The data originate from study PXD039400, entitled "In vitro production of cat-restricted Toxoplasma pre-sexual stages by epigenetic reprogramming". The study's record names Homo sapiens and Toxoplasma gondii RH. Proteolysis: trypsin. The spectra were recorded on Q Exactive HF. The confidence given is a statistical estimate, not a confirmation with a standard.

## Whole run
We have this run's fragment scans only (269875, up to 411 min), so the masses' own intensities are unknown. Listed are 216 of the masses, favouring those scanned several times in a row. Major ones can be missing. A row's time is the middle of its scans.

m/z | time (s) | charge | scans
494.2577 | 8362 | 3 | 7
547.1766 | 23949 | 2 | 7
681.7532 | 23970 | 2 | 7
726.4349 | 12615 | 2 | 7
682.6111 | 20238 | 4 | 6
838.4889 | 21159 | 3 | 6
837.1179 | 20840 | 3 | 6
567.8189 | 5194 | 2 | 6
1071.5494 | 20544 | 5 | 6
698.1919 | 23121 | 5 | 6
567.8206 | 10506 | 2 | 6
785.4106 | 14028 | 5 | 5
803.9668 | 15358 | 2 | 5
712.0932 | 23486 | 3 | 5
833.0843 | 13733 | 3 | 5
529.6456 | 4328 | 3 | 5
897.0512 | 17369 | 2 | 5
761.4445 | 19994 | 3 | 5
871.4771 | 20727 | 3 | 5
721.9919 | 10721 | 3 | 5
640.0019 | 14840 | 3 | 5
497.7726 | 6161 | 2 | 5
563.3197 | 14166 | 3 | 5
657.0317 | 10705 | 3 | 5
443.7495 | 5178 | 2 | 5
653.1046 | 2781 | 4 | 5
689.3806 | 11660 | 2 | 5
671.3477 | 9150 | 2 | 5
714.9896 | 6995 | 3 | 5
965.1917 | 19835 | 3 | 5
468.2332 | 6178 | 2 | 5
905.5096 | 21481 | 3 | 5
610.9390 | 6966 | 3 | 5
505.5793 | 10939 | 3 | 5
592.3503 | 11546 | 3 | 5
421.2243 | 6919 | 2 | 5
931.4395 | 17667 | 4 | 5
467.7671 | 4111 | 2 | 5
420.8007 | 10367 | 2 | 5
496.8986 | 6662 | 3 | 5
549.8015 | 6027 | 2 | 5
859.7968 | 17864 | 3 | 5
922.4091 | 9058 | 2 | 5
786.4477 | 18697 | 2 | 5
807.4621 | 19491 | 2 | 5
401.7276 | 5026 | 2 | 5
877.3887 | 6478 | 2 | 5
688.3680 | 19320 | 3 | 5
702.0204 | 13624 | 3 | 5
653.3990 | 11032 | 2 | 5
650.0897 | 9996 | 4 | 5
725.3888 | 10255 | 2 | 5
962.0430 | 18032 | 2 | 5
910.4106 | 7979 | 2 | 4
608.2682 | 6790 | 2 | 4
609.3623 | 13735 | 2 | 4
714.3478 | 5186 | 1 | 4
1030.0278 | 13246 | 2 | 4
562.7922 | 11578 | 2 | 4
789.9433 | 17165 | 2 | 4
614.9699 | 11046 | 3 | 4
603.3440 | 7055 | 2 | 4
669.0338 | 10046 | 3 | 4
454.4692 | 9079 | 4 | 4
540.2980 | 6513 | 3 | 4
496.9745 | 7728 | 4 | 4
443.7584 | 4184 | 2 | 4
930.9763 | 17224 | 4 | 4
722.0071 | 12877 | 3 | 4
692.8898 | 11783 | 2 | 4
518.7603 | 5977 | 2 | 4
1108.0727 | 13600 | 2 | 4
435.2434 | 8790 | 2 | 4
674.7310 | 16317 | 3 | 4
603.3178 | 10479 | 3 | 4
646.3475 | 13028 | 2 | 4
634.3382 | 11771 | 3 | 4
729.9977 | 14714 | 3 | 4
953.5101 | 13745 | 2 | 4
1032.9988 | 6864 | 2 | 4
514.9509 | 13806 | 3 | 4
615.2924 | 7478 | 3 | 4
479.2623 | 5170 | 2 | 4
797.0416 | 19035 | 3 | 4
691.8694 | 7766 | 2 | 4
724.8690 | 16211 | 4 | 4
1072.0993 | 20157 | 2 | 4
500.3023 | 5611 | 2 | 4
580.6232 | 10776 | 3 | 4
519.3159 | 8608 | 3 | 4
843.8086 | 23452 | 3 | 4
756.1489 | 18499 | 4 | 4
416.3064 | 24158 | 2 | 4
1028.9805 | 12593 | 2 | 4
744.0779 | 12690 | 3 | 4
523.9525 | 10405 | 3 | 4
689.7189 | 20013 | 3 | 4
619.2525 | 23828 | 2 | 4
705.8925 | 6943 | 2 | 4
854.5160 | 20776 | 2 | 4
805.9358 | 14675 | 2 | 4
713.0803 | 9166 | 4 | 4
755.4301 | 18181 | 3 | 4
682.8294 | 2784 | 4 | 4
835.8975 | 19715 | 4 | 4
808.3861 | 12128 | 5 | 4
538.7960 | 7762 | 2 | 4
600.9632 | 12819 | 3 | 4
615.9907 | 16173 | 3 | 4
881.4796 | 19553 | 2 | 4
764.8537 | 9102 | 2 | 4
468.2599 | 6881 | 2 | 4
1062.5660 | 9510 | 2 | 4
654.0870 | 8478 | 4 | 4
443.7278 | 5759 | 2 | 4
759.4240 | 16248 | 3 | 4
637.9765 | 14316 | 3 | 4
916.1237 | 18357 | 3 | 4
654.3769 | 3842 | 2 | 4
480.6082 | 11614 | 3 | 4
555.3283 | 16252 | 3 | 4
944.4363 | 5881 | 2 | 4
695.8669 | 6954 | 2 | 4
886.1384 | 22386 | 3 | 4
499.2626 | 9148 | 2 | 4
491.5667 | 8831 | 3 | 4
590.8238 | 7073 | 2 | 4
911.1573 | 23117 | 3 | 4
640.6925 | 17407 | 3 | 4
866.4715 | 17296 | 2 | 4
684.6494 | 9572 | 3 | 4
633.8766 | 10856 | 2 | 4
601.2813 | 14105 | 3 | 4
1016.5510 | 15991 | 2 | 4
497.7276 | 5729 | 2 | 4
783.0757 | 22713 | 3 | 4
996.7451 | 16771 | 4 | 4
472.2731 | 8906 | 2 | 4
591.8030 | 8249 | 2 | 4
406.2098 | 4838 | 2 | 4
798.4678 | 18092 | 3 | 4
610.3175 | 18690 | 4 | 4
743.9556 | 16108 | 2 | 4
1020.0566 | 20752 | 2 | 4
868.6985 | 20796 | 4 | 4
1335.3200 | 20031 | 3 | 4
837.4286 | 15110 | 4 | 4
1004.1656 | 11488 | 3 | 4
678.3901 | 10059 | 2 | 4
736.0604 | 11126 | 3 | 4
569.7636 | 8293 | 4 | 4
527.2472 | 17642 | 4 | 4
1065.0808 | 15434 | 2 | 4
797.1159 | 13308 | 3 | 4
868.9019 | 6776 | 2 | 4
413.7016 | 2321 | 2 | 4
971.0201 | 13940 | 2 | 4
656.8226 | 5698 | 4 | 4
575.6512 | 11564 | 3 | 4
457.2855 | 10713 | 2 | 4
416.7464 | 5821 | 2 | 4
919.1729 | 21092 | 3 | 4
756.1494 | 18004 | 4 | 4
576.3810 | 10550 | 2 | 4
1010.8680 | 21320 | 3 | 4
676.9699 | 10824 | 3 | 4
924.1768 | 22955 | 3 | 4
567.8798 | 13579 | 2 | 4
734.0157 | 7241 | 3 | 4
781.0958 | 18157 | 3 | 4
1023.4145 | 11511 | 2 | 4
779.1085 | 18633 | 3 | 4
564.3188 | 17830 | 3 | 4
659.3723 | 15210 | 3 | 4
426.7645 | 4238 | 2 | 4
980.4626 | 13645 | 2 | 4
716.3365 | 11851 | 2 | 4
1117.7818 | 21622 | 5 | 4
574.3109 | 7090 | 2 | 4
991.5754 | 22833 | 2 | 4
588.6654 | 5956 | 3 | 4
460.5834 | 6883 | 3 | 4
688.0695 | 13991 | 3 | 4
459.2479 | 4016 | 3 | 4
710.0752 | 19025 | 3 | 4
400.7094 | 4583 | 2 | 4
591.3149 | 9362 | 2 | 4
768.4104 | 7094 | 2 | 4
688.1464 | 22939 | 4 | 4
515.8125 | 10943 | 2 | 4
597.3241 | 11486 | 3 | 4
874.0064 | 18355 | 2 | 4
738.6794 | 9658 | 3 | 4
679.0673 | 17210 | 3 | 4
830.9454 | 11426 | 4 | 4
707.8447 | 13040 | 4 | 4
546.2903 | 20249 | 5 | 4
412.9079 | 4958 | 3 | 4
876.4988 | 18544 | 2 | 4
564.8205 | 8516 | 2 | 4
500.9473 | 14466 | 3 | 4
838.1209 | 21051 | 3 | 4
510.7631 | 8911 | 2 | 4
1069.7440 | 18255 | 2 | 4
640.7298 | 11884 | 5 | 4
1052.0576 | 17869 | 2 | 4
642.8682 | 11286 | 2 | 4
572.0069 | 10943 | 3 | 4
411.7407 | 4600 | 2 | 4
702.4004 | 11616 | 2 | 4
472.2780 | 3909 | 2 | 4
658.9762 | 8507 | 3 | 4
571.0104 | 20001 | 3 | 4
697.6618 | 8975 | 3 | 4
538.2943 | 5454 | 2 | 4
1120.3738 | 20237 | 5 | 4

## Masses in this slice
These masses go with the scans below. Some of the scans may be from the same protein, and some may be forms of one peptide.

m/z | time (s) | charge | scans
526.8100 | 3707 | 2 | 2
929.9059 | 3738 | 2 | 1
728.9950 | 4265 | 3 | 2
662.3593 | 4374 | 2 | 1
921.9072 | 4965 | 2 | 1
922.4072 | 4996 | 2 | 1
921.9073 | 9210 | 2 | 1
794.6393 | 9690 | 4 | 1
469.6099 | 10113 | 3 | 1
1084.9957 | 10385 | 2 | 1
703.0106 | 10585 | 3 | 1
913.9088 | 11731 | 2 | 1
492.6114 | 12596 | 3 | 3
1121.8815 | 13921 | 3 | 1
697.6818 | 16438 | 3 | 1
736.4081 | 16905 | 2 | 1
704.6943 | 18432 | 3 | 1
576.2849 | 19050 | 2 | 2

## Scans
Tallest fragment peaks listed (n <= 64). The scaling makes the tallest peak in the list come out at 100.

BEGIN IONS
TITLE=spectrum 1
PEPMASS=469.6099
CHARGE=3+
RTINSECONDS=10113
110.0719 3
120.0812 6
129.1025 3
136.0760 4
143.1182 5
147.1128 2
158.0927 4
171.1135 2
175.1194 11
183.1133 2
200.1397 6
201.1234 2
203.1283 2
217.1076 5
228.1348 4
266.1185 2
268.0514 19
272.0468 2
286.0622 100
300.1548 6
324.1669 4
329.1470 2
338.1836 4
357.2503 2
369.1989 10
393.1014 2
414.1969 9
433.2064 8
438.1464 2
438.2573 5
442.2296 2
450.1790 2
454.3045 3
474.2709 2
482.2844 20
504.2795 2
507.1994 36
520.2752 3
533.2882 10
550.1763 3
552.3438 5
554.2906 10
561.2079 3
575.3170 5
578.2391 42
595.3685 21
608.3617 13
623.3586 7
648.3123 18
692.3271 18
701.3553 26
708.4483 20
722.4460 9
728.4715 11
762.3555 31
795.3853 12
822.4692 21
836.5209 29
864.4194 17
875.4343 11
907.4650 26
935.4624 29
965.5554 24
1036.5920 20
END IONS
Assignments: 175.1194 is y1, 369.1989 is y3, 482.2844 is y4, 595.3685 is y5, 708.4483 is y6, 965.5554 is y8, 1036.5920 is y9, 171.1135 is b2, 158.0927 is y1-NH3, 474.2709 is y8-H2O++, 143.1182 is a2, 329.1470 is int. AEQ, 442.2296 is int. AEQL, 110.0719 is immonium H
ID: GLVTAEQLLLGHR [near certain, 99%]
Protein: [histone H3]-lysine(4) N-trimethyltransferase (BN1205_067840, B9Q843, Toxoplasma gondii)

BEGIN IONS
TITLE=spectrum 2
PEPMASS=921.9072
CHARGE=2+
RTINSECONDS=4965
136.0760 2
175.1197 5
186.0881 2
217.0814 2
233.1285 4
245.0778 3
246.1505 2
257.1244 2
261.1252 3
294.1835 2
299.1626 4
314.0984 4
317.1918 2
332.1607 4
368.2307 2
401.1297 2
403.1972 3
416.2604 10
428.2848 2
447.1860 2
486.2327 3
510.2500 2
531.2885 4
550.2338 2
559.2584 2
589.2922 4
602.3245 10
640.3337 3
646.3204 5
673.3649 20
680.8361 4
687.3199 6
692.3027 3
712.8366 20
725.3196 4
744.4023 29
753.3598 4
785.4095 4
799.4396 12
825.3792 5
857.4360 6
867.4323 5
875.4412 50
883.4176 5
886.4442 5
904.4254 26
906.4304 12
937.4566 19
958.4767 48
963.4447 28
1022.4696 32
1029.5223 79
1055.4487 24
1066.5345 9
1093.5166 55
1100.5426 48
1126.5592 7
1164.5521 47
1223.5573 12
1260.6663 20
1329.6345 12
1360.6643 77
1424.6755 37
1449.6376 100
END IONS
Assignments: 175.1197 is y1, 317.1918 is y3, 416.2604 is y4, 531.2885 is y5, 602.3245 is y6, 673.3649 is y7, 744.4023 is y8, 875.4412 is y9, 1022.4696 is y10, 1093.5166 is y11, 1164.5521 is y12, 1424.6755 is y14, 712.8366 is y14++, 245.0778 is b2, 857.4360 is y9-H2O, 958.4767 is y10-CH4SO, 1029.5223 is y11-CH4SO, 1360.6643 is y14-CH4SO, 680.8361 is y14-CH4SO++, 314.0984 is b3-H2O, 401.1297 is b4-H2O, 217.0814 is a2, 332.1607 is int. PYA, 403.1972 is int. PYAA, 550.2338 is int. PYAAM[Oxidation], 136.0760 is immonium Y
ID: DESSPYAAM[Oxidation]MAAADVAAR [near certain, 99%]
Protein: 40s ribosomal protein S14, putative (BN1205_049265, A0A125YXW4, Toxoplasma gondii)

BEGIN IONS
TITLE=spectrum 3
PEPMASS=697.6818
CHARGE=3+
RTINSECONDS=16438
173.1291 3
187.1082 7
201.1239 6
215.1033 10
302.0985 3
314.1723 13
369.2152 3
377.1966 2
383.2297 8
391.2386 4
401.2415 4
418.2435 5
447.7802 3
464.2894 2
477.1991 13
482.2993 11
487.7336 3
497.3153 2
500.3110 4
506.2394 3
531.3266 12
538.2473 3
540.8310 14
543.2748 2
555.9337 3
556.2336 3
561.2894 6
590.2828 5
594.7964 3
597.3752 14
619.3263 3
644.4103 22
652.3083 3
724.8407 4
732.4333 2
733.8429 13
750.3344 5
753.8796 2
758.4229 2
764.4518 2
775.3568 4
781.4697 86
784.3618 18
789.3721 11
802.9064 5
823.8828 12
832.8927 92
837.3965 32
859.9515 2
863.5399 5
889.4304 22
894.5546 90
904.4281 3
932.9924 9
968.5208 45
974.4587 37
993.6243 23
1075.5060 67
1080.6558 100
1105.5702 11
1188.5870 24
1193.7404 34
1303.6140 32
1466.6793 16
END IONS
Assignments: 377.1966 is y3, 506.2394 is y4, 619.3263 is y5, 837.3965 is y7, 974.4587 is y8, 487.7336 is y8++, 1075.5060 is y9, 538.2473 is y9++, 1188.5870 is y10, 594.7964 is y10++, 1303.6140 is y11, 652.3083 is y11++, 1466.6793 is y12, 733.8429 is y12++, 784.3618 is y13++, 832.8927 is y14++, 889.4304 is y15++, 215.1033 is b2, 314.1723 is b3, 724.8407 is y12-H2O++, 775.3568 is y13-H2O++, 823.8828 is y14-H2O++, 187.1082 is a2, 477.1991 is int. PTYD, 590.2828 is int. PTYDI
ID: DVVLPTYDITHSMLEAMR [near certain, 99%]
Protein: Protein O-glucosyltransferase 3 (POGLUT3, Q7Z4H8, Homo sapiens)
Apparently also in the isolation window: SLISVIHLITAAR, charge 2, m/z 697.43; its peaks: 201.1239 is b2, 401.2415 is b4, 418.2435 is y4, 500.3110 is b5, 531.3266 is y5, 644.4103 is y6, 781.4697 is y7, 863.5399 is b8, 894.5546 is y8, 993.6243 is y9, 1080.6558 is y10, 1193.7404 is y11

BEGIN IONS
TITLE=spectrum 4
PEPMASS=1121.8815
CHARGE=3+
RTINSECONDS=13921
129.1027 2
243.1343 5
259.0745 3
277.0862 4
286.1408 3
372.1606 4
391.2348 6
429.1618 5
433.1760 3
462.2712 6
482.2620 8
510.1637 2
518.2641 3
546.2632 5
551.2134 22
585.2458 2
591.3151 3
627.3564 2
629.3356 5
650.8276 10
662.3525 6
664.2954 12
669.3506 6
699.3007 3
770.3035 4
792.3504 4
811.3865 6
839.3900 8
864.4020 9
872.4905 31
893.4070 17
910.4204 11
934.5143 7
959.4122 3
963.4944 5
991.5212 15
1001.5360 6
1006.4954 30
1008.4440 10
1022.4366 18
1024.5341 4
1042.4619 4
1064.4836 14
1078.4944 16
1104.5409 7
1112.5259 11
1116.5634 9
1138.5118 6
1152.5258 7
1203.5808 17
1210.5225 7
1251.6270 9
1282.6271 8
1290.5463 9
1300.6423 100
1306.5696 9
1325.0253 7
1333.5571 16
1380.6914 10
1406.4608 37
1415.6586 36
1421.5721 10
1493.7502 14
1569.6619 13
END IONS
Assignments: -
ID: unknown

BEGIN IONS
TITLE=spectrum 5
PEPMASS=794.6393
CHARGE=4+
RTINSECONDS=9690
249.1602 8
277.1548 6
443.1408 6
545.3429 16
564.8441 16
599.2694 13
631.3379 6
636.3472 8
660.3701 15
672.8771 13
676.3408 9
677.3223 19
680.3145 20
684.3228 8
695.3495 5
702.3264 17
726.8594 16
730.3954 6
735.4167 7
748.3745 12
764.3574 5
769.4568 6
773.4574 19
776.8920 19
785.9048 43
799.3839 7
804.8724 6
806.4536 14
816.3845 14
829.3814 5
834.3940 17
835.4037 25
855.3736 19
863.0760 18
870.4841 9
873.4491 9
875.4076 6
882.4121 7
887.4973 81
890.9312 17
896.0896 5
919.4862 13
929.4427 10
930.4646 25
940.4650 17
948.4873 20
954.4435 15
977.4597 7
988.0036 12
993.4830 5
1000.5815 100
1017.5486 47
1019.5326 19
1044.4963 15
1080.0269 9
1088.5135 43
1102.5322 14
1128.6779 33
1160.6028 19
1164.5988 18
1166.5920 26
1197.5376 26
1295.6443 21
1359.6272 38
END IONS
Assignments: -
ID: unassigned

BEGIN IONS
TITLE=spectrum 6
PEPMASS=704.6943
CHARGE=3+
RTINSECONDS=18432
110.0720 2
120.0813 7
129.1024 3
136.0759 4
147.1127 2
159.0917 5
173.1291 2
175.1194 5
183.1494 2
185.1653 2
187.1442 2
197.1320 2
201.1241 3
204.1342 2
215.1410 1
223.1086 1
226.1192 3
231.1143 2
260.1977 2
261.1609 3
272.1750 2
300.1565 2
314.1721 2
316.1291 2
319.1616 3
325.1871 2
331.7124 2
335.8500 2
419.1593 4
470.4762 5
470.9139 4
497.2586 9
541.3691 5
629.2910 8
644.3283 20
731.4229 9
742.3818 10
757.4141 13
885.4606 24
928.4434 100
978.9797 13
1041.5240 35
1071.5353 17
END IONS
Assignments: 175.1194 is y1, 497.2586 is y4, 644.3283 is y5, 757.4141 is y6, 885.4606 is y7, 629.2910 is b5, 742.3818 is b6, 928.4434 is b8, 1041.5240 is b9, 261.1609 is int. IF, 300.1565 is int. IAD, 110.0720 is immonium H, 120.0813 is immonium F, 159.0917 is immonium W
ID: RDEEVIADLWQIFHNAR [near certain, 99%]
Protein: [histone H3]-lysine(4) N-trimethyltransferase (BN1205_067840, B9Q843, Toxoplasma gondii)

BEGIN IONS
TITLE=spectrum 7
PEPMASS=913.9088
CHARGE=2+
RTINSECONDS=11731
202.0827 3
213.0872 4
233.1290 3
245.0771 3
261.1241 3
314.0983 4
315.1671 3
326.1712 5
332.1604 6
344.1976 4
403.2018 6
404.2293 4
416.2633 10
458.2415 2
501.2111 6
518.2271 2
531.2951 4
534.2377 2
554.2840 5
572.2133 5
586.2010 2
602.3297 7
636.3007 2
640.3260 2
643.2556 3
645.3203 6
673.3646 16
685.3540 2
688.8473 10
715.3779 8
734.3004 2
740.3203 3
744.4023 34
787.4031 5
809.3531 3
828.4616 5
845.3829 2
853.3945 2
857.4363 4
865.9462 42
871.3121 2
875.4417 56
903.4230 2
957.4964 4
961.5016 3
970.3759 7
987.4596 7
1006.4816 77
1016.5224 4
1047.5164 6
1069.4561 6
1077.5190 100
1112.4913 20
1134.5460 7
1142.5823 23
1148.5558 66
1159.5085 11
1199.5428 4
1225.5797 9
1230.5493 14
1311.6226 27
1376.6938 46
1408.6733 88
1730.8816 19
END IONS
Compared with scan 2, the neutral mass is about 16.00 Da lighter. Recurring here: that scan's b2, y4, y5, y6, y7, y8 and y9. Moved by the same mass: scan 2's y10 to 1006.4816, y11 to 1077.5190, y12 to 1148.5558, y14 to 1408.6733.
Assignments: 416.2633 is y4, 531.2951 is y5, 602.3297 is y6, 673.3646 is y7, 744.4023 is y8, 875.4417 is y9, 1006.4816 is y10, 1077.5190 is y11, 1148.5558 is y12, 1311.6226 is y13, 1408.6733 is y14, 245.0771 is b2, 857.4363 is y9-H2O, 314.0983 is b3-H2O, 233.1290 is int. PY-CO, 261.1241 is int. PY, 332.1604 is int. PYA, 403.2018 is int. PYAA, 534.2377 is int. PYAAM
ID: DESSPYAAMMAAADVAAR [near certain, 99%]
Protein: 40s ribosomal protein S14, putative (BN1205_049265, A0A125YXW4, Toxoplasma gondii)

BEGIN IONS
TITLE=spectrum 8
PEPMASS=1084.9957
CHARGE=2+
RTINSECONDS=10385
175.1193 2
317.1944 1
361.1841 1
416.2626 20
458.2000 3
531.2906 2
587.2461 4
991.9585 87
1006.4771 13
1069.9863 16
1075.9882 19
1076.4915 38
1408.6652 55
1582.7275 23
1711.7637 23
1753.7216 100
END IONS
Relative to scan 7, the neutral mass is about 342.17 Da heavier. Recurring here: that scan's y4, y5, y10 and y14. Moved by the same mass: that scan's b2 to 587.2461 (b5 here).
Assignments: 175.1193 is y1, 317.1944 is y3, 416.2626 is y4, 531.2906 is y5, 1006.4771 is y10, 1408.6652 is y14, 1582.7275 is y16, 1711.7637 is y17, 991.9585 is y19++, 458.2000 is b4, 587.2461 is b5, 1753.7216 is b17, 1075.9882 is prec-H2O++, 1076.4915 is prec-NH3++
ID: ADRDESSPYAAMMAAADVAAR [very likely, 90%]
Protein: 40s ribosomal protein S14, putative (BN1205_049265, A0A125YXW4, Toxoplasma gondii)

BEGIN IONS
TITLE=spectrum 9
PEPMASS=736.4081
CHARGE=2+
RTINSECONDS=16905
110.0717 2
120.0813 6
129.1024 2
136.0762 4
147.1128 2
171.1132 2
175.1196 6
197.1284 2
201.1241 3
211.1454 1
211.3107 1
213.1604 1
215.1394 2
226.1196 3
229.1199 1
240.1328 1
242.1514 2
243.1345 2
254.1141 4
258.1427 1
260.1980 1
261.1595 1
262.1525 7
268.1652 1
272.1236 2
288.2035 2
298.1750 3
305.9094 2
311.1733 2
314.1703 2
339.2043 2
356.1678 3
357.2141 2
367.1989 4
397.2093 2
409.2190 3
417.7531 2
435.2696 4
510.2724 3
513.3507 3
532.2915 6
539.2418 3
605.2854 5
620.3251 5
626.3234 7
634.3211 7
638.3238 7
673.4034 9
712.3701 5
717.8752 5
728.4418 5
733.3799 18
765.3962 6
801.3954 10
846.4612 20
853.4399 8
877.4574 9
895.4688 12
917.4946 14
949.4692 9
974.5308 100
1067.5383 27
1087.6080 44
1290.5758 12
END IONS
Assignments: 175.1196 is y1, 262.1525 is y2, 634.3211 is y6, 733.3799 is y7, 367.1989 is y7++, 846.4612 is y8, 917.4946 is y9, 974.5308 is y10, 1087.6080 is y11, 272.1236 is b3, 254.1141 is b3-H2O, 171.1132 is int. LG, 201.1241 is int. SL, 213.1604 is int. LV, 240.1328 is int. VAS-H2O, 242.1514 is int. LGA, 258.1427 is int. VAS, 298.1750 is int. PSL, 357.2141 is int. VASV
ID: SPSLLGALVASVDSR [very likely, 95%]
Protein: [histone H3]-lysine(4) N-trimethyltransferase (BN1205_067840, B9Q843, Toxoplasma gondii)

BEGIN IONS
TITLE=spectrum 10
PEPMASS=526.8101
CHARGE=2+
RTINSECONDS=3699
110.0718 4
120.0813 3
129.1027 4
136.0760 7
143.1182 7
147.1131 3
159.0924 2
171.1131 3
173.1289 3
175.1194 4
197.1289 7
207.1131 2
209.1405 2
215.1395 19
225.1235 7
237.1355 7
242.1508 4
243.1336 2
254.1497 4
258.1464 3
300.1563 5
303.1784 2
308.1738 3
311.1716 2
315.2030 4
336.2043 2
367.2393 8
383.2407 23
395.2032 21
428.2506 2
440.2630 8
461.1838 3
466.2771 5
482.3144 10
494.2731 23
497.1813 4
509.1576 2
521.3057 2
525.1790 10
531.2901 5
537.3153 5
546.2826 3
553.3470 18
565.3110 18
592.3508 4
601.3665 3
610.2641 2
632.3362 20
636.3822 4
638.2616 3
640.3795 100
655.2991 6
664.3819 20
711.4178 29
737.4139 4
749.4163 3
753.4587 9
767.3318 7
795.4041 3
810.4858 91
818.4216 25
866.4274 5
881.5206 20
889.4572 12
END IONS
Assignments: 147.1131 is y1, 383.2407 is y3, 482.3144 is y4, 553.3470 is y5, 640.3795 is y6, 753.4587 is y7, 810.4858 is y8, 243.1336 is b2, 300.1563 is b3, 129.1027 is y1-H2O, 225.1235 is b2-H2O, 215.1395 is a2, 143.1182 is int. LG-CO, 171.1131 is int. LG, 209.1405 is int. VH-CO, 237.1355 is int. VH, 258.1464 is int. GIS, 308.1738 is int. AVH, 336.2043 is int. VHV, 395.2032 is int. SAVH, 110.0718 is immonium H
ID: ELGISAVHVK [near certain, 99%]
Protein: 40s ribosomal protein S14, putative (BN1205_049265, A0A125YXW4, Toxoplasma gondii)

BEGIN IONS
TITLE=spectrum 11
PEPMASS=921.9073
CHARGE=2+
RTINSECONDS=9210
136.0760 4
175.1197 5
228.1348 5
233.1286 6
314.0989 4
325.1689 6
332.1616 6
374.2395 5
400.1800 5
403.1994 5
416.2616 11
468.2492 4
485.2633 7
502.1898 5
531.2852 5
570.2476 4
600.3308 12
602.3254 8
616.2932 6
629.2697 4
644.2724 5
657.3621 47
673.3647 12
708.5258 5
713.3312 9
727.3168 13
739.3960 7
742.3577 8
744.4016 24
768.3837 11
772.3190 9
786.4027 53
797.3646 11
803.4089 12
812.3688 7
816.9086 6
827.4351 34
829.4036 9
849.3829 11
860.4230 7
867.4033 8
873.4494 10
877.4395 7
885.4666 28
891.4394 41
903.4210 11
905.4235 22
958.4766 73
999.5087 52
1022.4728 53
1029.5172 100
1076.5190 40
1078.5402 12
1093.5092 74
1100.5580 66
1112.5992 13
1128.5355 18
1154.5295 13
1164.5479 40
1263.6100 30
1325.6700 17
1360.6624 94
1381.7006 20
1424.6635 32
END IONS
The same precursor as scan 2, but 71 min later. A modification may sit on another residue here, which would move the fragments between the two sites. The peaks in common include scan 2's y5, y6, y7, y8, y10, y11, y12 and y14.
Assignments: 175.1197 is y1, 416.2616 is y4, 531.2852 is y5, 602.3254 is y6, 673.3647 is y7, 744.4016 is y8, 891.4394 is y9, 1022.4728 is y10, 1093.5092 is y11, 1164.5479 is y12, 1424.6635 is y14, 827.4351 is y9-CH4SO, 958.4766 is y10-CH4SO, 1029.5172 is y11-CH4SO, 1100.5580 is y12-CH4SO, 1263.6100 is y13-CH4SO, 1360.6624 is y14-CH4SO, 314.0989 is b3-H2O, 332.1616 is int. PYA, 403.1994 is int. PYAA, 136.0760 is immonium Y
ID: DESSPYAAMM[Oxidation]AAADVAAR [near certain, 98%]
Protein: 40s ribosomal protein S14, putative (BN1205_049265, A0A125YXW4, Toxoplasma gondii)

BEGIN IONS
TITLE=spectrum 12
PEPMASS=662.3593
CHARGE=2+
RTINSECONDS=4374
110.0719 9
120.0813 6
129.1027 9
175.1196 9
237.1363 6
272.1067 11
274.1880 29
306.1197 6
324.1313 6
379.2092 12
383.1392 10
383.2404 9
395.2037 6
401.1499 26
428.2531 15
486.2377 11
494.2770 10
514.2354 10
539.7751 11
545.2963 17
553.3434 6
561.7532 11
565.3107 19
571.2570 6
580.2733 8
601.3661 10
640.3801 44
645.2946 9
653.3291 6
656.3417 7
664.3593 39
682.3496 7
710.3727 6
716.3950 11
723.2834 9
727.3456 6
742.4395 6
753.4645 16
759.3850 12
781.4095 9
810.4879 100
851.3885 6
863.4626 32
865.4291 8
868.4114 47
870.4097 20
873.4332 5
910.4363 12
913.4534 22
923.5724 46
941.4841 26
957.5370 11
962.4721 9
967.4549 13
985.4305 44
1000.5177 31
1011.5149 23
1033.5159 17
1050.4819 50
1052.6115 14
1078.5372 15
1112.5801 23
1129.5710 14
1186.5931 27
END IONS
Compared with scan 10, this peptide measures about 271.10 Da heavier. Recurring here: scan 10's y3, y5, y6, y7 and y8. Shifted by that mass: that scan's b2 to 514.2354 (b4 here), b3 to 571.2570 (b5 here).
Assignments: 383.2404 is y3, 553.3434 is y5, 640.3801 is y6, 753.4645 is y7, 810.4879 is y8, 923.5724 is y9, 1052.6115 is y10, 272.1067 is b2, 401.1499 is b3, 514.2354 is b4, 571.2570 is b5, 941.4841 is b9, 1078.5372 is b10, 539.7751 is b10++, 129.1027 is y1-H2O, 383.1392 is b3-H2O, 486.2377 is a4, 395.2037 is int. SAVH, 428.2531 is int. KELG, 110.0719 is immonium H
ID: C[Pyro-carbamidomethyl]KELGISAVHVK [likely, 75%]
Protein: 40s ribosomal protein S14, putative (BN1205_049265, A0A125YXW4, Toxoplasma gondii), if the peptide is right

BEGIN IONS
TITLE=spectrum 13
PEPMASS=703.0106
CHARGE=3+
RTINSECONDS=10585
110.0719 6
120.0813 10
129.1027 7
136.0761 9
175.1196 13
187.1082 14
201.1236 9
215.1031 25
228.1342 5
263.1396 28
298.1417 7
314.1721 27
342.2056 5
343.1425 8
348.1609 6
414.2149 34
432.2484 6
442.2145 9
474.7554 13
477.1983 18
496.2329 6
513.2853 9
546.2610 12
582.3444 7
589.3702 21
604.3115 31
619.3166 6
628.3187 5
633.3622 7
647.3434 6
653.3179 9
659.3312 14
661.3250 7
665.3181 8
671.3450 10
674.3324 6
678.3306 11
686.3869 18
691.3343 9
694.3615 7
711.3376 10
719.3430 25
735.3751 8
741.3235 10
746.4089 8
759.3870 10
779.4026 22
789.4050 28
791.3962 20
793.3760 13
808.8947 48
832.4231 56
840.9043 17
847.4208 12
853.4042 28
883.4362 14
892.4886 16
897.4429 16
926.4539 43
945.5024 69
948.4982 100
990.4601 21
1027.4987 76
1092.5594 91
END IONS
Compared with scan 3, the neutral mass is about 15.99 Da heavier. Recurring here: that scan's b2, b3 and y5. Moved by the same mass, divided by the ion's charge: scan 3's y8 to 990.4601, y14++ to 840.9043, y15++ to 897.4429.
Assignments: 175.1196 is y1, 619.3166 is y5, 853.4042 is y7, 990.4601 is y8, 546.2610 is y9++, 840.9043 is y14++, 897.4429 is y15++, 215.1031 is b2, 314.1721 is b3, 671.3450 is b12++, 789.4050 is y7-CH4SO, 808.8947 is y14-CH4SO++, 187.1082 is a2, 110.0719 is immonium H, 136.0761 is immonium Y
ID: DVVLPTYDITHSM[Oxidation]LEAMR [likely, 65%]; alternatively DVVLPTYDITHSMLEAM[Oxidation]R [long shot, 30%]
Positional isomers that this scan does not fully resolve.
Protein: Protein O-glucosyltransferase 3 (POGLUT3, Q7Z4H8, Homo sapiens)

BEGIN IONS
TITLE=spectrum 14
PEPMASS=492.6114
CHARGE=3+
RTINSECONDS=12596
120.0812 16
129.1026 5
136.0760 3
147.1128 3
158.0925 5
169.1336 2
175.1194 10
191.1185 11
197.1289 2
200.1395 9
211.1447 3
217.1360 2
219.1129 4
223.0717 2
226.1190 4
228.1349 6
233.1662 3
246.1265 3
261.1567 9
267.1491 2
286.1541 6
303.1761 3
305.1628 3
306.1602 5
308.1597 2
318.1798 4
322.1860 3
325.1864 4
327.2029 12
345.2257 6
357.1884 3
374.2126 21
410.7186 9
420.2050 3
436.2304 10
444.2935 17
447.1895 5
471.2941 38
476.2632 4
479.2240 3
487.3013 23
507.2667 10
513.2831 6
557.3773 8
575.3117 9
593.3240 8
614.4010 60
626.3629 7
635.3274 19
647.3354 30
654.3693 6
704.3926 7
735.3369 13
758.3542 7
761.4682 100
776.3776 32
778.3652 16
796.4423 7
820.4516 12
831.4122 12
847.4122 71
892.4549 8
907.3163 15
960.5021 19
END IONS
Assignments: -
ID: not identified

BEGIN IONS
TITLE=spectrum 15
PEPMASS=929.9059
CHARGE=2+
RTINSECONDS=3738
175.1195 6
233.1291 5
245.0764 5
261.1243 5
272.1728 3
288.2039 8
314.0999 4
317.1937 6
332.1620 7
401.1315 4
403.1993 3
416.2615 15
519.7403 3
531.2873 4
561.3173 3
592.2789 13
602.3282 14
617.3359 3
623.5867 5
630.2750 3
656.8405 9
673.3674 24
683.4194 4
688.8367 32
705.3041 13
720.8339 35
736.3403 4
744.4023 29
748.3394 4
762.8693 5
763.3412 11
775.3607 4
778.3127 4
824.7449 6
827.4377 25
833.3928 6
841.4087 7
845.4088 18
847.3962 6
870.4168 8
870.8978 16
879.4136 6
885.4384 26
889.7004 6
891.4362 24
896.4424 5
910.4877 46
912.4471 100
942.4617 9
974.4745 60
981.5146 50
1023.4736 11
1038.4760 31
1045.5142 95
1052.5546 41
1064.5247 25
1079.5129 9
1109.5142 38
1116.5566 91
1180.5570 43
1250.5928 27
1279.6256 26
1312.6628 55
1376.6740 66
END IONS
Relative to scan 11, this peptide measures about 16.00 Da heavier. Shared peaks include that scan's y1, y4, y5, y6, y7, y8 and y9. Moved by the same mass: scan 11's y10 to 1038.4760, y11 to 1109.5142, y12 to 1180.5570.
Assignments: 175.1195 is y1, 317.1937 is y3, 416.2615 is y4, 531.2873 is y5, 602.3282 is y6, 673.3674 is y7, 744.4023 is y8, 891.4362 is y9, 1038.4760 is y10, 519.7403 is y10++, 1109.5142 is y11, 1180.5570 is y12, 720.8339 is y14++, 245.0764 is b2, 827.4377 is y9-CH4SO, 974.4745 is y10-CH4SO, 1045.5142 is y11-CH4SO, 1116.5566 is y12-CH4SO, 1376.6740 is y14-CH4SO, 688.8367 is y14-CH4SO++, 314.0999 is b3-H2O, 401.1315 is b4-H2O, 332.1620 is int. PYA, 403.1993 is int. PYAA
ID: DESSPYAAM[Oxidation]M[Oxidation]AAADVAAR [near certain, 99%]
Protein: 40s ribosomal protein S14, putative (BN1205_049265, A0A125YXW4, Toxoplasma gondii)

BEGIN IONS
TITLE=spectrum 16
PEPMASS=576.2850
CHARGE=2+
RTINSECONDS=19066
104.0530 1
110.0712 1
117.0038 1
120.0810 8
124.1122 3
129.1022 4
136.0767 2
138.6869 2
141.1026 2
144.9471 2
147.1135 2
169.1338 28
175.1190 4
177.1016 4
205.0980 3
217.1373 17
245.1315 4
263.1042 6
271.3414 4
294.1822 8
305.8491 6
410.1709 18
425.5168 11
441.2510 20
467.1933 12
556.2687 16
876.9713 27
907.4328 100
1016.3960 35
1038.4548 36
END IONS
Assignments: 147.1135 is y1, 294.1822 is y2, 441.2510 is y3, 556.2687 is y4, 907.4328 is y7, 1038.4548 is y8, 245.1315 is b2, 129.1022 is y1-H2O, 217.1373 is a2, 177.1016 is int. GF-CO, 205.0980 is int. GF, 263.1042 is int. FD, 410.1709 is int. FFD, 467.1933 is int. GFFD, 104.0530 is immonium M, 120.0810 is immonium F
ID: LMGFFDFFK [near certain, 99%]
Protein: Protein O-glucosyltransferase 3 (POGLUT3, Q7Z4H8, Homo sapiens)

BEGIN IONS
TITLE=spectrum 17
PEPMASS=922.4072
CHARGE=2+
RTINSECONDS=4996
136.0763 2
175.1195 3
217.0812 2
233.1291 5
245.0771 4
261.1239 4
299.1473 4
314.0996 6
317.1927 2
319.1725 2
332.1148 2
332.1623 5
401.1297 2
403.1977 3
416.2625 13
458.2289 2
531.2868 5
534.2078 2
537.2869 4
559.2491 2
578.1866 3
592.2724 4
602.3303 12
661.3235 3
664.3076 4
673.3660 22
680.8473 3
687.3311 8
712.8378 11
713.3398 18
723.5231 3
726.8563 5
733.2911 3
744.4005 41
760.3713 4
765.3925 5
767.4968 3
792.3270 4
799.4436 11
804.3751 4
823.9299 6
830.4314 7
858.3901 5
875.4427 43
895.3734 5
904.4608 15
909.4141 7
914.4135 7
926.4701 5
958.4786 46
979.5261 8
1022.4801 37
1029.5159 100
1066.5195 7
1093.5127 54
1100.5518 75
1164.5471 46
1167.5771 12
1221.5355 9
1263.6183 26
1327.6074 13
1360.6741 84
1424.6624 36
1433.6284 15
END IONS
Assignments: 175.1195 is y1, 317.1927 is y3, 416.2625 is y4, 531.2868 is y5, 602.3303 is y6, 673.3660 is y7, 744.4005 is y8, 875.4427 is y9, 1022.4801 is y10, 1093.5127 is y11, 1164.5471 is y12, 1327.6074 is y13, 664.3076 is y13++, 1424.6624 is y14, 712.8378 is y14++, 245.0771 is b2, 332.1148 is b3, 958.4786 is y10-CH4SO, 1029.5159 is y11-CH4SO, 1100.5518 is y12-CH4SO, 1263.6183 is y13-CH4SO, 1360.6741 is y14-CH4SO, 314.0996 is b3-H2O, 401.1297 is b4-H2O, 217.0812 is a2, 332.1623 is int. PYA, 403.1977 is int. PYAA, 136.0763 is immonium Y, 713.3398 is y14++ isotope
ID: DESSPYAAM[Oxidation]MAAADVAAR as its M+1 isotope [near certain, 99%]
Protein: 40s ribosomal protein S14, putative (BN1205_049265, A0A125YXW4, Toxoplasma gondii)

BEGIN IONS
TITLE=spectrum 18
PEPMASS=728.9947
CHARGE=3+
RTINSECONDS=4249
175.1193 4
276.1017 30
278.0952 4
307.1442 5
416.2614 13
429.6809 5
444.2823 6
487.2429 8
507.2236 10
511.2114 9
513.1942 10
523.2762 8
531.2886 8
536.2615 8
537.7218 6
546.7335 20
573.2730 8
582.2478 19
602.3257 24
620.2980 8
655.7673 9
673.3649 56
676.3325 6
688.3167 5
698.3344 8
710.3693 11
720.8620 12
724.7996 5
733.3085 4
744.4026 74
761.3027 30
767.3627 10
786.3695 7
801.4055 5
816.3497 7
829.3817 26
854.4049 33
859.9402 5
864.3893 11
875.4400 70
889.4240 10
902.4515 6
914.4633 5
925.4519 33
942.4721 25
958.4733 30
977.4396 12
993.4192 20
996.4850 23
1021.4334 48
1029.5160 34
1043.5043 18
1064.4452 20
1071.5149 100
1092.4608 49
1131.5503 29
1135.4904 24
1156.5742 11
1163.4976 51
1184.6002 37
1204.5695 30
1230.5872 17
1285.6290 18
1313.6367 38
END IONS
Relative to scan 8, the neutral mass is about 15.99 Da heavier. Recurring here: scan 8's y1, y4 and y5.
Assignments: 175.1193 is y1, 416.2614 is y4, 531.2886 is y5, 602.3257 is y6, 673.3649 is y7, 744.4026 is y8, 875.4400 is y9, 864.3893 is y17++, 761.3027 is b7, 429.6809 is b8++, 1021.4334 is b9, 511.2114 is b9++, 1092.4608 is b10, 546.7335 is b10++, 1163.4976 is b11, 582.2478 is b11++, 655.7673 is b12++, 958.4733 is y10-CH4SO, 1029.5160 is y11-CH4SO, 537.7218 is b10-H2O++, 733.3085 is a7
ID: ADRDESSPYAAM[Oxidation]MAAADVAAR [near certain, 99%]
Protein: 40s ribosomal protein S14, putative (BN1205_049265, A0A125YXW4, Toxoplasma gondii)

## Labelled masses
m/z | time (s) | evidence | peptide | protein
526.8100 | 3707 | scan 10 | ELGISAVHVK | 40s ribosomal protein S14, putative (A0A125YXW4)
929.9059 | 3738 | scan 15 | DESSPYAAM[Oxidation]M[Oxidation]AAADVAAR | 40s ribosomal protein S14, putative (A0A125YXW4)
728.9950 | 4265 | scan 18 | ADRDESSPYAAM[Oxidation]MAAADVAAR | 40s ribosomal protein S14, putative (A0A125YXW4)
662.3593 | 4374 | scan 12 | C[Pyro-carbamidomethyl]KELGISAVHVK (uncertain) | 40s ribosomal protein S14, putative (A0A125YXW4), if the peptide is right
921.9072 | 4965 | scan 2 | DESSPYAAM[Oxidation]MAAADVAAR | 40s ribosomal protein S14, putative (A0A125YXW4)
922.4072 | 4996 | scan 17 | DESSPYAAM[Oxidation]MAAADVAAR as its M+1 isotope | 40s ribosomal protein S14, putative (A0A125YXW4)
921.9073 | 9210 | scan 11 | DESSPYAAMM[Oxidation]AAADVAAR | 40s ribosomal protein S14, putative (A0A125YXW4)
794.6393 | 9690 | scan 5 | unlabelled | -
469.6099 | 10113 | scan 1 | GLVTAEQLLLGHR | [histone H3]-lysine(4) N-trimethyltransferase (B9Q843)
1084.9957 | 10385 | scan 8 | ADRDESSPYAAMMAAADVAAR | 40s ribosomal protein S14, putative (A0A125YXW4)
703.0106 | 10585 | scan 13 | DVVLPTYDITHSM[Oxidation]LEAMR (site uncertain) | POGLUT3
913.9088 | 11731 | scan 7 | DESSPYAAMMAAADVAAR | 40s ribosomal protein S14, putative (A0A125YXW4)
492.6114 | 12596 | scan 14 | unlabelled | -
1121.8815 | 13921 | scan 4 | unlabelled | -
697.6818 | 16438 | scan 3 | DVVLPTYDITHSMLEAMR | POGLUT3
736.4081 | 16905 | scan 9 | SPSLLGALVASVDSR | [histone H3]-lysine(4) N-trimethyltransferase (B9Q843)
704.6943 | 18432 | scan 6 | RDEEVIADLWQIFHNAR | [histone H3]-lysine(4) N-trimethyltransferase (B9Q843)
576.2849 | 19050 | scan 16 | LMGFFDFFK | POGLUT3

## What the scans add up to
- Scans 1, 6 and 9: 3 peptides of [histone H3]-lysine(4) N-trimethyltransferase (BN1205_067840, B9Q843, Toxoplasma gondii). These scans cover residues 2985-3001, 4242-4254 and 6592-6606 of its 7555 residues.
- Scans 2, 7, 8, 10, 11, 15, 17 and 18: 3 peptides of 40s ribosomal protein S14, putative (BN1205_049265, A0A125YXW4, Toxoplasma gondii). These scans cover residues 69-89 and 92-101 of its 156 residues. Scan 12 may belong here too.
- Scans 3, 13 and 16: 2 peptides of Protein O-glucosyltransferase 3 (POGLUT3, Q7Z4H8, Homo sapiens). These scans cover residues 270-287 and 358-366 of its 507 residues.